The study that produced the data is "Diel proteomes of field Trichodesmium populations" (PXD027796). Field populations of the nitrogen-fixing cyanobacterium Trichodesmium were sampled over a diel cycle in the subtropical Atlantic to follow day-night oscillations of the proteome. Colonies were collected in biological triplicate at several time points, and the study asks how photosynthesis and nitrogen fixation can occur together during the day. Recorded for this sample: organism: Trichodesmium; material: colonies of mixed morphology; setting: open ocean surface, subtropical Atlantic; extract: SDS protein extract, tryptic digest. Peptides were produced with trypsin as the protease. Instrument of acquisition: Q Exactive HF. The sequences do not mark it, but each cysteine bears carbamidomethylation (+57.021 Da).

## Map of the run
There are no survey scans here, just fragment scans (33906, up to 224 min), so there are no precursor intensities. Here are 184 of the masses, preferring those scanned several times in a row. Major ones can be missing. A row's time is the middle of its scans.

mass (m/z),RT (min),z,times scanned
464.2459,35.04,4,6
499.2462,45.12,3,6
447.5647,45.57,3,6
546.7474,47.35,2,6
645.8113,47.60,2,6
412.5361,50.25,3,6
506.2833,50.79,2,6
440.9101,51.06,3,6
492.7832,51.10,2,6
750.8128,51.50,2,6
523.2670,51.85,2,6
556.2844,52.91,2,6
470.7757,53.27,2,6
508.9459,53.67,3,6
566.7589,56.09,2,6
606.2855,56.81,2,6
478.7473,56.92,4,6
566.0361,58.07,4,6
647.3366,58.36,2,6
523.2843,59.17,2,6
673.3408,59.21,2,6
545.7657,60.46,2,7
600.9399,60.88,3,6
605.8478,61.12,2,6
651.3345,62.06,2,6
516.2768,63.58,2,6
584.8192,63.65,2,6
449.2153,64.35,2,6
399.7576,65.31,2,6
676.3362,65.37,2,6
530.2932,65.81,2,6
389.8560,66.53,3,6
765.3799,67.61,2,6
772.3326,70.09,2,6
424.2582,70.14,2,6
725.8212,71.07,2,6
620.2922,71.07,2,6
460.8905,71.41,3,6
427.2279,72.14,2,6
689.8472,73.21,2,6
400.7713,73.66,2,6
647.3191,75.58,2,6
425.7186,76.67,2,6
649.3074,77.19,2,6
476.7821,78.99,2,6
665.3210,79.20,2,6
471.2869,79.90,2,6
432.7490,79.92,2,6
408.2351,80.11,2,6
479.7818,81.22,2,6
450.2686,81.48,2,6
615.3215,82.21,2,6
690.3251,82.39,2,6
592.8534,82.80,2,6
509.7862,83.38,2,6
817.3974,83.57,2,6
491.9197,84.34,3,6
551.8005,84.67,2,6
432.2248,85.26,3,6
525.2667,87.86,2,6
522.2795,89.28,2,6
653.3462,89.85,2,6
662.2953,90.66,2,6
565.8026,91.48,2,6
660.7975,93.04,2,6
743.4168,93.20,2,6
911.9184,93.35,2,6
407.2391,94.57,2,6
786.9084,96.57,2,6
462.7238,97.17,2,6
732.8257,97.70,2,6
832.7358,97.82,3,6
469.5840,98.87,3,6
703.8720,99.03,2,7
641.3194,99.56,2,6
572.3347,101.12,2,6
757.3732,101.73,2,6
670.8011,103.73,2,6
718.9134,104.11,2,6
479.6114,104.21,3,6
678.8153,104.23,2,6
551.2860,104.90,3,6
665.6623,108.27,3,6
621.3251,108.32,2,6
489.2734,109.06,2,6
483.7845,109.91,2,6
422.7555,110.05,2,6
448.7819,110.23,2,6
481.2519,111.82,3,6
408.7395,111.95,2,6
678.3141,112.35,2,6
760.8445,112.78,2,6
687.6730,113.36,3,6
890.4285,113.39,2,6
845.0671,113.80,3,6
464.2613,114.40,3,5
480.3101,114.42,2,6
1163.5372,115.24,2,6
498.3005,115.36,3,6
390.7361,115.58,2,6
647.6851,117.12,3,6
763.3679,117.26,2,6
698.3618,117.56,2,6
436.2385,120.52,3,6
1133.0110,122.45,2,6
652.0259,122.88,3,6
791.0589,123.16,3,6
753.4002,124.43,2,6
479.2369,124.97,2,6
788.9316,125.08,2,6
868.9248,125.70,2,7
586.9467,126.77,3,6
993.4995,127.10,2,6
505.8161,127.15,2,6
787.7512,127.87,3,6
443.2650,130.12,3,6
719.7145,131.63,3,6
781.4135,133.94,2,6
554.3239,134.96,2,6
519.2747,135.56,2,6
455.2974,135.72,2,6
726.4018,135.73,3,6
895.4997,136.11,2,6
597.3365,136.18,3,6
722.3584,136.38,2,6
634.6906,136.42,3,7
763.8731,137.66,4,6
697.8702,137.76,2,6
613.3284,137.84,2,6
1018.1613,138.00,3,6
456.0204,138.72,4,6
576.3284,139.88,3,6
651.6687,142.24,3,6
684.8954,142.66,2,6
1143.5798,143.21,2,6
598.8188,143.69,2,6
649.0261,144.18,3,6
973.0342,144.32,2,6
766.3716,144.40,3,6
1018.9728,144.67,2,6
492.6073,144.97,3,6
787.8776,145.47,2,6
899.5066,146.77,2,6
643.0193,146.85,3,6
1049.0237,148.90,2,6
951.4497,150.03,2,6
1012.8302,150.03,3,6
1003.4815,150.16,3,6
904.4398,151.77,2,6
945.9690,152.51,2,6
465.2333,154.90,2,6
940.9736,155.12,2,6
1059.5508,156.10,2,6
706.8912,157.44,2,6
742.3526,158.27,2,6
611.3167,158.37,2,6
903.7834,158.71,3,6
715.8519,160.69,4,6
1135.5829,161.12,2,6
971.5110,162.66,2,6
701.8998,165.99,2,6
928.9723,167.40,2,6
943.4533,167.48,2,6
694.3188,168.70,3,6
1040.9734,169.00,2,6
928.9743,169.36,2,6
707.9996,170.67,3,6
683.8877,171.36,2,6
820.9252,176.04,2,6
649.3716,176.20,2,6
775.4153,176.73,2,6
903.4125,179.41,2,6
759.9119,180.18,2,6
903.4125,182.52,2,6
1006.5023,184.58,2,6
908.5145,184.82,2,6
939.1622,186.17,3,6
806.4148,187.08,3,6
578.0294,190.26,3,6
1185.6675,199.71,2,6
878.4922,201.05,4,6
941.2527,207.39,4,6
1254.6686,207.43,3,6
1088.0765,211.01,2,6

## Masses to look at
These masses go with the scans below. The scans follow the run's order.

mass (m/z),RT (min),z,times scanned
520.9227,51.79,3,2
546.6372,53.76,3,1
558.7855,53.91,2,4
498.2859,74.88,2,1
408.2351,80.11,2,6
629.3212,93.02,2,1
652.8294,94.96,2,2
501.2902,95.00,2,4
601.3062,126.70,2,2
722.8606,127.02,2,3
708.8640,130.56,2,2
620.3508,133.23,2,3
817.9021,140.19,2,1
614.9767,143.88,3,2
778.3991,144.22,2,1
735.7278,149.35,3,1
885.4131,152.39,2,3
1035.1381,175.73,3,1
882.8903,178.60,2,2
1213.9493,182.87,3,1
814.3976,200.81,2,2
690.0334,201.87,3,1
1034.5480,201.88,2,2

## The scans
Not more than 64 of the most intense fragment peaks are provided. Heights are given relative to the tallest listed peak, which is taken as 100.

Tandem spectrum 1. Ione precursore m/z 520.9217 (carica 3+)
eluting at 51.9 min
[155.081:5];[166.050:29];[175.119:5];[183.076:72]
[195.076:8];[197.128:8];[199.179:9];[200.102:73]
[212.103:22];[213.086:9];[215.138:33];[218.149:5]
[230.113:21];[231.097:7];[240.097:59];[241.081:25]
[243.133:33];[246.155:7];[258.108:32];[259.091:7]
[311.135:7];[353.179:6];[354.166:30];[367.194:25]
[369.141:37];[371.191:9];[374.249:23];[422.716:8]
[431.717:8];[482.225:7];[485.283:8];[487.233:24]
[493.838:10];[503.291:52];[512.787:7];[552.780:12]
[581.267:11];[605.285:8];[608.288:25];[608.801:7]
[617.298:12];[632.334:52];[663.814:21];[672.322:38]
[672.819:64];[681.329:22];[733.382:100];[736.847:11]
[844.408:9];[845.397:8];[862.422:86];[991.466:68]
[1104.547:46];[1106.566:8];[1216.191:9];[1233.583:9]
Peptide call: AQQELEEAED(me)RTK (confidence 0.35); else AQQELEEAE(me)DRTK (confidence 0.30); else AQQELEEAEDR(me)TK (confidence 0.25)
These differ only in where the modification sits.
Annotated peaks (first sequence):
mz,ion
733.382,y_6
862.422,y_7
200.102,b_2
183.076,b_2-NH3
991.466,y_8
672.819,y_11-NH3^2
240.097,int. QE-H2O
1104.547,y_9
672.322,y_11-H2O^2
215.138,int. EL-CO
243.133,int. EL
258.108,int. QE
241.081,int. EE-H2O
608.288,y_10-H2O^2
367.194,y_6^2
487.233,y_8-H2O^2
681.329,y_11^2
230.113,int. QE-CO
552.780,y_9^2
617.298,y_10^2
736.847,y_12-NH3^2
844.408,y_7-H2O
1233.583,y_10
371.191,int. QEL
431.717,y_7^2
845.397,y_7-NH3
422.716,y_7-H2O^2
259.091,int. EE
311.135,b_3-NH3
231.097,int. EE-CO
353.179,int. QEL-H2O

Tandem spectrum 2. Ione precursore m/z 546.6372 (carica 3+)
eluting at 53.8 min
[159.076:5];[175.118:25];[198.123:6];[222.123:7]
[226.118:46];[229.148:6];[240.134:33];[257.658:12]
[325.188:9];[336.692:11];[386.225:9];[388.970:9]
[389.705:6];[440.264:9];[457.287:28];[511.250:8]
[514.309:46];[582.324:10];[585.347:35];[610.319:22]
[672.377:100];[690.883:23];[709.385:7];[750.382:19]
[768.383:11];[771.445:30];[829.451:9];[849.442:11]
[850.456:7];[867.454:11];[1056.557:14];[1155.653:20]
Peptide call: EKPQVGEVVSAGPGKR (confidence 0.99)
Annotated peaks:
mz,ion
672.377,y_7
514.309,y_5
226.118,int. PQ
585.347,y_6
240.134,b_2-H2O
771.445,y_8
457.287,y_4
175.118,y_1
690.883,y_14^2
610.319,int. PQVGEV
1155.653,y_12
750.382,b_7-H2O
257.658,y_5^2
849.442,b_8-H2O
336.692,y_7^2
867.454,b_8
768.383,b_7
582.324,b_5
325.188,int. PQV
386.225,y_8^2
440.264,y_4-NH3
511.250,int. PQVGE
229.148,y_4^2
198.123,int. PQ-CO
159.076,int. SA

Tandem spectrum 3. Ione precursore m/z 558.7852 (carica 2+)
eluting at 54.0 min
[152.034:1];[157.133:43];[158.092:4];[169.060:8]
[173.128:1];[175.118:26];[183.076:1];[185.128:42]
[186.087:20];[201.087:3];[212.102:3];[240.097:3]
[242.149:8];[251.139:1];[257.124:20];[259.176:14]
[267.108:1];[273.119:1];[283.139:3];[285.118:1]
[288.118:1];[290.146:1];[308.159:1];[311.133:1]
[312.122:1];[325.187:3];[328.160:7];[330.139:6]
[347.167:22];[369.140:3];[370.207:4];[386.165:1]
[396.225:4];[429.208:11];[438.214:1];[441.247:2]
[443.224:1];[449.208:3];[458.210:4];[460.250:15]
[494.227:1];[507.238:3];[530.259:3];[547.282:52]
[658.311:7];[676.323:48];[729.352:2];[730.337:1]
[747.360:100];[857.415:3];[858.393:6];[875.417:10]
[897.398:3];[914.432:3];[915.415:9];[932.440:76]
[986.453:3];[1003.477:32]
Peptide call: LAGQAESLGDR (confidence 0.99)
Annotated peaks:
mz,ion
747.360,y_7
932.440,y_9
547.282,y_5
676.323,y_6
157.133,a_2
185.128,b_2
1003.477,y_10
175.118,y_1
347.167,y_3
186.087,int. GQ
257.124,int. AGQ
460.250,y_4
429.208,y_8-H2O^2
875.417,y_8
915.415,y_9-NH3
242.149,b_3
328.160,int. AGQA
658.311,y_6-H2O
858.393,y_8-NH3
330.139,y_3-NH3
370.207,b_4
458.210,y_9-NH3^2
158.092,y_1-NH3
914.432,y_9-H2O
986.453,y_10-NH3
201.087,int. AE
857.415,y_8-H2O
530.259,y_5-NH3
729.352,y_7-H2O
441.247,b_5
443.224,y_4-NH3
438.214,y_8^2
288.118,int. AES
290.146,y_2
386.165,int. GQAE
183.076,int. AE-H2O
730.337,y_7-NH3
273.119,y_2-NH3

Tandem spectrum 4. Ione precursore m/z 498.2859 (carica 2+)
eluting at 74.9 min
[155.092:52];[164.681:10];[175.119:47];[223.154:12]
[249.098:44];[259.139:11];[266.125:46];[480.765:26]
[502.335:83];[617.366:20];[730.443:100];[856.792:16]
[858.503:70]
Peptide call: HQLDLITR (confidence 0.99)
Annotated peaks:
mz,ion
730.443,y_6
502.335,y_4
858.503,y_7
175.119,y_1
266.125,b_2
249.098,b_2-NH3
617.366,y_5
259.139,y_2-NH3

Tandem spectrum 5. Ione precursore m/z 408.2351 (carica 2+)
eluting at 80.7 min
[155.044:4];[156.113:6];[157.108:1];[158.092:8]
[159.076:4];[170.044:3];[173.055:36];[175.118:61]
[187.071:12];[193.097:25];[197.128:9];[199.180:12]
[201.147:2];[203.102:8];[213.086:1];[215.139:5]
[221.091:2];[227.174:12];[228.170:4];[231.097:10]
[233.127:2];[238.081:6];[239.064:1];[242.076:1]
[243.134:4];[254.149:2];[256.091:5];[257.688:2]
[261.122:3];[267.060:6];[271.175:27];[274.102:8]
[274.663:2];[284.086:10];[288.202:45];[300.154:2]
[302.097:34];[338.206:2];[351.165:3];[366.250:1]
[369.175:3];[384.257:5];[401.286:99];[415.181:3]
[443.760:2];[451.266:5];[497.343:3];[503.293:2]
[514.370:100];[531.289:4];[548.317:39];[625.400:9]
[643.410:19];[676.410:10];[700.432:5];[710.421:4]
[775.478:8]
Peptide call: no reliable match

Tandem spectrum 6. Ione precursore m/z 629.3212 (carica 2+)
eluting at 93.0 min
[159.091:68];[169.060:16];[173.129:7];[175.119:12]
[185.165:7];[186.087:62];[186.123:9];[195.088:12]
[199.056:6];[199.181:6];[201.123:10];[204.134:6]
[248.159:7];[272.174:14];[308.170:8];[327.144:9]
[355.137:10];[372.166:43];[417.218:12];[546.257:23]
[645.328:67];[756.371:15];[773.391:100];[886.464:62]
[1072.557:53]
Peptide call: GQWIQVQ(deam)NQR (confidence 0.95)
Annotated peaks:
mz,ion
773.391,y_6
159.091,imm(W)
645.328,y_5
186.087,b_2
886.464,y_7
1072.557,y_8
372.166,b_3
546.257,y_4
169.060,b_2-NH3
756.371,y_6-NH3
175.119,y_1
417.218,y_3
355.137,b_3-NH3

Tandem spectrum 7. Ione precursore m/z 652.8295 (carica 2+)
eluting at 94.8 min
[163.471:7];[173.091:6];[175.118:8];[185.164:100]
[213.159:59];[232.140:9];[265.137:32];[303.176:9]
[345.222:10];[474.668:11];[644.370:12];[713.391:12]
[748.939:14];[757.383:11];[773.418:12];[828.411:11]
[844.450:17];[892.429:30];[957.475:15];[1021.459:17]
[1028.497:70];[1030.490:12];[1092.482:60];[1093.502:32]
Peptide call: unidentified

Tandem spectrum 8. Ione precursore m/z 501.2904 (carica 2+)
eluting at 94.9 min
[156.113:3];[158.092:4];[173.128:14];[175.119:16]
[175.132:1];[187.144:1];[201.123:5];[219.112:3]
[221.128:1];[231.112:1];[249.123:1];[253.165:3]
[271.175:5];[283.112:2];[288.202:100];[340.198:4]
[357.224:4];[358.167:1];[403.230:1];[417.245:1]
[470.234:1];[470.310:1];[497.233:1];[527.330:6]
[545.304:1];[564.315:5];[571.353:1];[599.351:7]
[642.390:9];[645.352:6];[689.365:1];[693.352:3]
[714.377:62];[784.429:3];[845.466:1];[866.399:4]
Peptide call: SLRLEDLR (confidence 0.99)
Annotated peaks:
mz,ion
288.202,y_2
714.377,b_6
175.119,y_1
173.128,a_2
599.351,b_5
645.352,y_5
271.175,y_2-NH3
201.123,b_2
357.224,b_3
340.198,b_3-NH3
158.092,y_1-NH3
784.429,y_6-NH3
403.230,y_3
571.353,a_5
470.310,b_4

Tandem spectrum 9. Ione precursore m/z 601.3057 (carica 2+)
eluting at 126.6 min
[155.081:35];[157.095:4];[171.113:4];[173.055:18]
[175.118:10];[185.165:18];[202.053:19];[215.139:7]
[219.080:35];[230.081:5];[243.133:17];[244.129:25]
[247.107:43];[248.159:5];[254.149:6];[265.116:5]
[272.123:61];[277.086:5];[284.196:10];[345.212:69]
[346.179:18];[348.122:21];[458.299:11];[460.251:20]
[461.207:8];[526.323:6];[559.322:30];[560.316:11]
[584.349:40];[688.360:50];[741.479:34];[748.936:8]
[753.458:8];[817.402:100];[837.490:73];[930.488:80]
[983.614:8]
Peptide call: DGVIEEVRGEV (confidence 0.85)
Annotated peaks:
mz,ion
817.402,y_7
930.488,y_8
272.123,b_3
688.360,y_6
559.322,y_5
244.129,a_3
460.251,y_4
173.055,b_2
243.133,int. IE
215.139,int. IE-CO

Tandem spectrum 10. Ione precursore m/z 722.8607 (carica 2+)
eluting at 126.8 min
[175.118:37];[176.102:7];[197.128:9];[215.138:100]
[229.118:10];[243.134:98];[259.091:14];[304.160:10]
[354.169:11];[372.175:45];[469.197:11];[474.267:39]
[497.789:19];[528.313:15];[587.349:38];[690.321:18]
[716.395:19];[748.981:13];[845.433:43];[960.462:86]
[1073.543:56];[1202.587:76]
Peptide call: LEELDEELAVER (confidence 0.99)
Annotated peaks:
mz,ion
215.138,a_2
243.134,b_2
960.462,y_8
1202.587,y_10
1073.543,y_9
372.175,b_3
845.433,y_7
474.267,y_4
587.349,y_5
175.118,y_1
716.395,y_6
259.091,int. EE
354.169,b_3-H2O
304.160,y_2
229.118,int. LD

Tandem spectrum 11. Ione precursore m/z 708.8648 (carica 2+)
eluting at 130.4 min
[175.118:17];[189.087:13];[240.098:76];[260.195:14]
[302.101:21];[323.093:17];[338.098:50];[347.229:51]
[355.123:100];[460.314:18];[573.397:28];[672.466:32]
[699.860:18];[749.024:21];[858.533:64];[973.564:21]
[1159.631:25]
Peptide call: EQDADGEVLLSIK (confidence 0.99)
Annotated peaks:
mz,ion
355.123,b_3-H2O
240.098,b_2-H2O
858.533,y_8
347.229,y_3
672.466,y_6
573.397,y_5
1159.631,y_11
302.101,int. DAD
973.564,y_9
699.860,precursor-H2O^2
460.314,y_4
260.195,y_2

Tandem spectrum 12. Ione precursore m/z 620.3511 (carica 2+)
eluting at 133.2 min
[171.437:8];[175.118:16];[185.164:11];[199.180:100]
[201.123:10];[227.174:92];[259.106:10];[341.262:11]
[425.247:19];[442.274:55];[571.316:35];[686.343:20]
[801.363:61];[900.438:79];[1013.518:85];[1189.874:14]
Peptide call: ILLVDDEPGLR (confidence 0.35); else LLLVDDEPGIR (confidence 0.30); else LLLVDDEPGLR (confidence 0.30)
The I/L forms fit the peaks equally well.
Annotated peaks (first sequence):
mz,ion
199.180,a_2
227.174,b_2
1013.518,y_9
900.438,y_8
801.363,y_7
442.274,y_4
571.316,y_5
686.343,y_6
425.247,y_4-NH3
175.118,y_1

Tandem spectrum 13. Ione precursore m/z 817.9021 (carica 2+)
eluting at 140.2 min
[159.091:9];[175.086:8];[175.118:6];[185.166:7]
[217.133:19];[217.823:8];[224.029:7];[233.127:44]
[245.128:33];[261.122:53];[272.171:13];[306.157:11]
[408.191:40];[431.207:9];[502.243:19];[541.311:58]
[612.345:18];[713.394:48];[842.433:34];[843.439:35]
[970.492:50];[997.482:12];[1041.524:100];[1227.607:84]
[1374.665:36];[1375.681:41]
Peptide call: YPFWAQETAPATPR (confidence 0.99)
Annotated peaks:
mz,ion
1041.524,y_10
1227.607,y_11
541.311,y_5
261.122,b_2
970.492,y_9
713.394,y_7
233.127,a_2
408.191,b_3
1374.665,y_12
843.439,y_8 isotope
842.433,y_8
245.128,int. PF
502.243,int. PFWA
217.133,int. PF-CO
612.345,y_6
272.171,y_2
159.091,imm(W)
431.207,int. PFW
175.118,y_1

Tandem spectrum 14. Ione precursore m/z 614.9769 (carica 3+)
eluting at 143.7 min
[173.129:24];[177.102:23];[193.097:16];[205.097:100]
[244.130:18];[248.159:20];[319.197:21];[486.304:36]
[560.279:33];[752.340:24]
Peptide call: FGVSLGYGGPHAAYFATK (confidence 0.60)
Annotated peaks:
mz,ion
205.097,b_2
560.279,y_11^2
177.102,a_2
319.197,y_3
248.159,y_2
244.130,int. GVS

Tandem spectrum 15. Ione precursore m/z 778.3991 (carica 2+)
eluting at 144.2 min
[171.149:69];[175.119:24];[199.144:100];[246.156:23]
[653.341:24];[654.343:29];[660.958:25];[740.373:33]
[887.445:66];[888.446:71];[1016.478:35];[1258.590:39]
Peptide call: VVVNQEFSPFYAR (confidence 0.99)
Annotated peaks:
mz,ion
199.144,b_2
888.446,y_7 isotope
171.149,a_2
887.445,y_7
1258.590,y_10
1016.478,y_8
740.373,y_6
175.119,y_1
653.341,y_5
246.156,y_2

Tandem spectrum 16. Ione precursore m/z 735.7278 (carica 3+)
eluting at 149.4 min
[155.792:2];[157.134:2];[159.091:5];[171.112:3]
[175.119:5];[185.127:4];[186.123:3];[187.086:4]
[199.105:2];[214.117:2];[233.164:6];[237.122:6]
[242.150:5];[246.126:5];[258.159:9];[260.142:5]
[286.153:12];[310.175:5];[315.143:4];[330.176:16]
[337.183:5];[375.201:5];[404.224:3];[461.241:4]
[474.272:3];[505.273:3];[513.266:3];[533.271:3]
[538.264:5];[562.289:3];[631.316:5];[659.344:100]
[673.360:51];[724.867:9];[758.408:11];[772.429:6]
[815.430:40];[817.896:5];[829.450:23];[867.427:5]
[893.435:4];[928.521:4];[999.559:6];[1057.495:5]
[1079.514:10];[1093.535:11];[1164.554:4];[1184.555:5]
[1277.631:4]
Peptide call: CLNGLKETYIALGVPATSAAR (confidence 0.90)
Annotated peaks:
mz,ion
673.360,y_7
815.430,b_15^2
829.450,y_9
1079.514,b_9
772.429,y_8
175.119,y_1
246.126,a_2
337.183,y_7^2
242.150,int. ALG
505.273,y_5
404.224,y_4

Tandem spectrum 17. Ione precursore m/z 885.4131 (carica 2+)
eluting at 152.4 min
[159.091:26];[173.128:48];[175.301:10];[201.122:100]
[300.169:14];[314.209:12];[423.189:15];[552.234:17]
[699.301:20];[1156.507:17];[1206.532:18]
Peptide call: TVIWNGPM(ox)GVFEM(ox)EK (confidence 0.90)
Annotated peaks:
mz,ion
201.122,b_2
173.128,a_2
159.091,imm(W)
699.301,y_5
1156.507,y_10
552.234,y_4
423.189,y_3
300.169,int. IW
314.209,b_3

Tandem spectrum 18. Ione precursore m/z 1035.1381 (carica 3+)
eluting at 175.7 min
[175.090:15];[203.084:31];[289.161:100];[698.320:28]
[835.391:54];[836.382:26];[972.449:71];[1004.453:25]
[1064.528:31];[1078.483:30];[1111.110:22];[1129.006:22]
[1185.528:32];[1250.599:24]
Peptide call: AMFNDGVLTFPAM(ox)NVNDADTKHFFDNR (confidence 0.90)
Annotated peaks:
mz,ion
289.161,y_2
972.449,y_17-CH4SO^2
835.391,y_6
203.084,b_2
1064.528,y_8
1078.483,b_10-H2O
698.320,y_5
1004.453,y_17^2
1250.599,y_10
175.090,a_2

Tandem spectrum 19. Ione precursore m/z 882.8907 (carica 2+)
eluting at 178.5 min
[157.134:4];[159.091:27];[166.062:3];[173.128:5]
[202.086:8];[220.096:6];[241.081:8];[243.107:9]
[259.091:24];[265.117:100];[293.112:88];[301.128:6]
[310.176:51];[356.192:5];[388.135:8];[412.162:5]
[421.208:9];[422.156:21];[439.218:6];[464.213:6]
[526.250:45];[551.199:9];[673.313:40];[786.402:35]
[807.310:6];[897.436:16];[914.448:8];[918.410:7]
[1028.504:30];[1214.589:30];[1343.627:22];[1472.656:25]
Peptide call: YEEEWNQLFSEYK (confidence 0.99)
Annotated peaks:
mz,ion
265.117,a_2
293.112,b_2
310.176,y_2
526.250,y_4
673.313,y_5
786.402,y_6
1214.589,y_9
1028.504,y_8
159.091,imm(W)
1472.656,y_11
259.091,int. EE
1343.627,y_10
422.156,b_3
897.436,y_7-NH3
421.208,y_3-H2O
243.107,int. NQ
551.199,b_4
388.135,int. EEE
241.081,int. EE-H2O
301.128,int. WN
439.218,y_3
356.192,int. NQL

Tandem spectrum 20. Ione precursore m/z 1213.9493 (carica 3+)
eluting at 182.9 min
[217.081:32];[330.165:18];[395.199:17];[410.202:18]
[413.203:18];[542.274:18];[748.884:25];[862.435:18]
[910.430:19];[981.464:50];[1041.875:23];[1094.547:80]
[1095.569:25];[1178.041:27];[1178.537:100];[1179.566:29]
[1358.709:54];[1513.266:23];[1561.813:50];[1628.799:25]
Peptide call: SEITSPPSQPVQQPELKIEENTILATGLEDYGR (confidence 0.90)
Annotated peaks:
mz,ion
1094.547,y_10
1561.813,y_28^2
981.464,y_9
217.081,b_2
1513.266,y_27^2
910.430,y_8
413.203,b_4-H2O
330.165,b_3
410.202,int. PPSQ
395.199,y_3

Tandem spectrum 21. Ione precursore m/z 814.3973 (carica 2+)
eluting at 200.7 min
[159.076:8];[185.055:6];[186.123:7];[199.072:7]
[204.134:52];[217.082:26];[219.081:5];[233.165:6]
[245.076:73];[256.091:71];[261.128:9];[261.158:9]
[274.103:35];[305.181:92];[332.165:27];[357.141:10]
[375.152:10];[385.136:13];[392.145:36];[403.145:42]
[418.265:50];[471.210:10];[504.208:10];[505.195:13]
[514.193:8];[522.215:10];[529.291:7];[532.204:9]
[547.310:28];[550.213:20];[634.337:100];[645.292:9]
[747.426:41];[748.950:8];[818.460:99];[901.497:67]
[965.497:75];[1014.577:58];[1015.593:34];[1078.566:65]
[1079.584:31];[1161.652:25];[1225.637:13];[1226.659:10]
Peptide call: GTDEFLM(ox)ALSELTGK (confidence 0.99)
Annotated peaks:
mz,ion
634.337,y_6
818.460,y_8
305.181,y_3
965.497,y_9
245.076,int. DE
256.091,b_3-H2O
901.497,y_9-CH4SO
1014.577,y_10-CH4SO
204.134,y_2
418.265,y_4
403.145,b_4
747.426,y_7
392.145,int. DEF
274.103,b_3
547.310,y_5
332.165,int. LM(ox)A
217.082,int. TD
1161.652,y_11-CH4SO
550.213,b_5
1225.637,y_11
385.136,b_4-H2O
522.215,a_5
375.152,a_4
261.128,int. LM(ox)
532.204,b_5-H2O
261.158,int. FL
645.292,b_6-H2O
159.076,b_2
529.291,y_5-H2O
199.072,int. TD-H2O
186.123,y_2-H2O
233.165,int. FL-CO
219.081,int. M(ox)A

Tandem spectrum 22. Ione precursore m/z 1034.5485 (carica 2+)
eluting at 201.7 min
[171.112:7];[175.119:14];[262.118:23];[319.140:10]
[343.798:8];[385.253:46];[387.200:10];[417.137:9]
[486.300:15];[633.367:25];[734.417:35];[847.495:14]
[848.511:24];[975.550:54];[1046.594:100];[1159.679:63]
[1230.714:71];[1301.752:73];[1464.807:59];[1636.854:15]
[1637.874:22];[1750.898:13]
Peptide call: GLFNGDYAALAQLTFTPIR (confidence 0.99)
Annotated peaks:
mz,ion
1046.594,y_9
1301.752,y_12
1230.714,y_11
1159.679,y_10
1464.807,y_13
975.550,y_8
385.253,y_3
734.417,y_6
633.367,y_5
262.118,int. FN
1636.854,y_15
486.300,y_4
847.495,y_7
175.119,y_1
1750.898,y_16
319.140,int. FNG
171.112,b_2

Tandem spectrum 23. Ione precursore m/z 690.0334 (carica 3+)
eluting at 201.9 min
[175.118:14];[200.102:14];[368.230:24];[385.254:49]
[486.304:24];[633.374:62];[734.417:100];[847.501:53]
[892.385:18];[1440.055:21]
The same neutral mass as scan 22, at another charge and at about the same time. Recurring here: scan 22's y_1, y_3, y_4, y_5, y_6 and y_7.
Peptide call: GLFNGDYAALAQLTFTPIR (confidence 0.90)
Annotated peaks:
mz,ion
734.417,y_6
633.374,y_5
847.501,y_7
385.254,y_3
486.304,y_4
368.230,y_3-NH3
892.385,b_9-NH3
175.118,y_1
200.102,int. AQ

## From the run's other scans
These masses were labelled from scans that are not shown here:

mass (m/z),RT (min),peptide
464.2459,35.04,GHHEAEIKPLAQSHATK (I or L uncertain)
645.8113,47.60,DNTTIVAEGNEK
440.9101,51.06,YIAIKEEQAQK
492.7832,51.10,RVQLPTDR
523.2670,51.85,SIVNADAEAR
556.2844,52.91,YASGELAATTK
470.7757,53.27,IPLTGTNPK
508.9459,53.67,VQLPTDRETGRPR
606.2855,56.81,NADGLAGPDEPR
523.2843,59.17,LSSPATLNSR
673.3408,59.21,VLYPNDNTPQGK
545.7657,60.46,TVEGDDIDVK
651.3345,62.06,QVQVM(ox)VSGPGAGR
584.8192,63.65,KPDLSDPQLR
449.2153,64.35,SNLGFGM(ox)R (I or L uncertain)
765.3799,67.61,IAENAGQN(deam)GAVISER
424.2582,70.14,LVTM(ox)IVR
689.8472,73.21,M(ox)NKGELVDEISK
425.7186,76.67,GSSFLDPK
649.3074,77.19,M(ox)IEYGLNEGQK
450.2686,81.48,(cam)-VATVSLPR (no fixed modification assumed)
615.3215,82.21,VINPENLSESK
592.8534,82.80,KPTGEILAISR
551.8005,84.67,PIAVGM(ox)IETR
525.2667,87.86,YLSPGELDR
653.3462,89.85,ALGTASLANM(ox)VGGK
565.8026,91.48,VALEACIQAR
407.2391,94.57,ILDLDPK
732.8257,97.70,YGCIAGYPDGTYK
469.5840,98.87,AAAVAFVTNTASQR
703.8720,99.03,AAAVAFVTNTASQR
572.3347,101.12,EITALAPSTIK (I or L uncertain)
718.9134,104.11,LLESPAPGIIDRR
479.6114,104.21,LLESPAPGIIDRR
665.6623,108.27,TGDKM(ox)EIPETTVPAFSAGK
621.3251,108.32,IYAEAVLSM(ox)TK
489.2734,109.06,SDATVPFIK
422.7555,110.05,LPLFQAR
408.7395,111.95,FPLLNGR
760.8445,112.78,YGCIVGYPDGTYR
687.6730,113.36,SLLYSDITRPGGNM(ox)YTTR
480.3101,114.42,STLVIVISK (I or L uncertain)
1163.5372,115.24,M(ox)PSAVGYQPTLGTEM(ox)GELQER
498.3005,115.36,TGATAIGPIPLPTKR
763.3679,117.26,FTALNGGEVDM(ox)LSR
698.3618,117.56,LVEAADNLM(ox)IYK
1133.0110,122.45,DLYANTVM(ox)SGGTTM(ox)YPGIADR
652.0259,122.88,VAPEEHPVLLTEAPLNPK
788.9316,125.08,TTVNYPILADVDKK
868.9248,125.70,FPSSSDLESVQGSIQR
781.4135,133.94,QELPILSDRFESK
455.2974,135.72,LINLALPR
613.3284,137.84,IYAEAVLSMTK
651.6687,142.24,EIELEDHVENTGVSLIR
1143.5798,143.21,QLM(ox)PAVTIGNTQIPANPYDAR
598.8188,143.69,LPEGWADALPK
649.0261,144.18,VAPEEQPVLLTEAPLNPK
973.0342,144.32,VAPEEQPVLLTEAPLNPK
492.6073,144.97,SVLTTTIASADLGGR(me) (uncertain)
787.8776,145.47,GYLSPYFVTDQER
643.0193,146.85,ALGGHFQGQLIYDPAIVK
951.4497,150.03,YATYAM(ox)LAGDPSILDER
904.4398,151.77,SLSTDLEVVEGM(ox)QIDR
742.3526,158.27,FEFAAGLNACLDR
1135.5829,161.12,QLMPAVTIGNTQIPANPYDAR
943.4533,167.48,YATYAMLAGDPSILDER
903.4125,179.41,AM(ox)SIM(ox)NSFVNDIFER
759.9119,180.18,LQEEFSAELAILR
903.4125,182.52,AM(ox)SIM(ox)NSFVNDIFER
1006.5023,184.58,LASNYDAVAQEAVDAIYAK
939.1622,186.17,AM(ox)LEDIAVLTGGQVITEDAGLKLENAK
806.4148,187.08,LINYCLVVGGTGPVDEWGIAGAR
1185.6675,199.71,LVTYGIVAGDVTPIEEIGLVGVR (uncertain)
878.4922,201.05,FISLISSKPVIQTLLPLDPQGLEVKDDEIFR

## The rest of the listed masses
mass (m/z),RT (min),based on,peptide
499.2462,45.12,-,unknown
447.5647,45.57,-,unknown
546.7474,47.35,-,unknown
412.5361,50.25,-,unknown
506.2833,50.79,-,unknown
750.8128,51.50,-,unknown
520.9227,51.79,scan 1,AQQELEEAED(me)RTK (site uncertain)
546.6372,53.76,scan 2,EKPQVGEVVSAGPGKR
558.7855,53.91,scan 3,LAGQAESLGDR
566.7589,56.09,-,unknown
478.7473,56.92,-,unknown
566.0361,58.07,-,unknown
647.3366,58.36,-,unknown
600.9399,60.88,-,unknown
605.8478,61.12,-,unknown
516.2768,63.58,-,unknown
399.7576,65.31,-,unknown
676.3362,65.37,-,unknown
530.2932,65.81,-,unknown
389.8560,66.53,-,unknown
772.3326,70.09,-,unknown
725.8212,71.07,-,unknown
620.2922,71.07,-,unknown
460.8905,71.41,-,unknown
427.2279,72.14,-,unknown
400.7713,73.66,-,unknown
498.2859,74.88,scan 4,HQLDLITR
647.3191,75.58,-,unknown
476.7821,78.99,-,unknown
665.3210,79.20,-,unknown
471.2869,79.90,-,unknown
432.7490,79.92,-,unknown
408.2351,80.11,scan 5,unknown
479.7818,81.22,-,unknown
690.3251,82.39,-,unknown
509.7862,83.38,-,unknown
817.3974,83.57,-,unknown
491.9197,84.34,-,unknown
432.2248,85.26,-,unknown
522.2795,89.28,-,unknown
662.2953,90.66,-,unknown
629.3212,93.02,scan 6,GQWIQVQ(deam)NQR
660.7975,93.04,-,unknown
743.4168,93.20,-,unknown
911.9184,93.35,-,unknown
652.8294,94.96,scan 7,unknown
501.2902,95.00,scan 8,SLRLEDLR
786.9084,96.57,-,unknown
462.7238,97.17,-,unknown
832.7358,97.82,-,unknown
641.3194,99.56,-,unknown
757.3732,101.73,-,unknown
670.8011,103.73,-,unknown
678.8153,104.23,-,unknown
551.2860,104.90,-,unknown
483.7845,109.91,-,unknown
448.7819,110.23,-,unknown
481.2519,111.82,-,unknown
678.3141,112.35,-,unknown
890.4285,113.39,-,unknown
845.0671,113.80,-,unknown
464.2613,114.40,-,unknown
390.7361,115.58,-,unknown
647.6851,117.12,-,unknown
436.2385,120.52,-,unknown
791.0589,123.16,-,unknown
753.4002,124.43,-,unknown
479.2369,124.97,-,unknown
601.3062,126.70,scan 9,DGVIEEVRGEV
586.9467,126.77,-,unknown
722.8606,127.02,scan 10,LEELDEELAVER
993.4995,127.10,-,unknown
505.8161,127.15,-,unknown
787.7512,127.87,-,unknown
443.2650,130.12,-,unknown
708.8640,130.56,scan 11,EQDADGEVLLSIK
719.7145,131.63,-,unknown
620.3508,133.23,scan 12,ILLVDDEPGLR (I or L uncertain)
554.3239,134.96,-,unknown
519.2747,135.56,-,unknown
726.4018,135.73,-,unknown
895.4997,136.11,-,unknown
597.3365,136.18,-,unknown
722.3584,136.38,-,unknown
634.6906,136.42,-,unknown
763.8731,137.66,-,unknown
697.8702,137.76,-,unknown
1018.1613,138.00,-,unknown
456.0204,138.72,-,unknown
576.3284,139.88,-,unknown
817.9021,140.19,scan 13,YPFWAQETAPATPR
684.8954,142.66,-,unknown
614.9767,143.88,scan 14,FGVSLGYGGPHAAYFATK (uncertain)
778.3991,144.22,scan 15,VVVNQEFSPFYAR
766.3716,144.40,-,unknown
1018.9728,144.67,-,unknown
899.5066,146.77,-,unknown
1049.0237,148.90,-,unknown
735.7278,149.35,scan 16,CLNGLKETYIALGVPATSAAR
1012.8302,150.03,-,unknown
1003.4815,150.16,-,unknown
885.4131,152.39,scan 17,TVIWNGPM(ox)GVFEM(ox)EK
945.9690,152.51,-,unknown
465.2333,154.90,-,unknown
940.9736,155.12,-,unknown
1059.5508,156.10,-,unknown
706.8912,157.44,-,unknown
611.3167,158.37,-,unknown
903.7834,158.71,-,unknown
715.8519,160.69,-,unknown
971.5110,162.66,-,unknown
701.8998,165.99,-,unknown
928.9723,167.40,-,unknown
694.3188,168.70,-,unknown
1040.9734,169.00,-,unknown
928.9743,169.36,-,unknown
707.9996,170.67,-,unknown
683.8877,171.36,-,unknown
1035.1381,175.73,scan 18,AMFNDGVLTFPAM(ox)NVNDADTKHFFDNR
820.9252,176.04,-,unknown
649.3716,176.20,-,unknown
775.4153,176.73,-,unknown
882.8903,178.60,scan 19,YEEEWNQLFSEYK
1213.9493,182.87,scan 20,SEITSPPSQPVQQPELKIEENTILATGLEDYGR
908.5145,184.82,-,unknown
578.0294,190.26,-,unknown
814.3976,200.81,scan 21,GTDEFLM(ox)ALSELTGK
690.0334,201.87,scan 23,GLFNGDYAALAQLTFTPIR
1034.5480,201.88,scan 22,GLFNGDYAALAQLTFTPIR
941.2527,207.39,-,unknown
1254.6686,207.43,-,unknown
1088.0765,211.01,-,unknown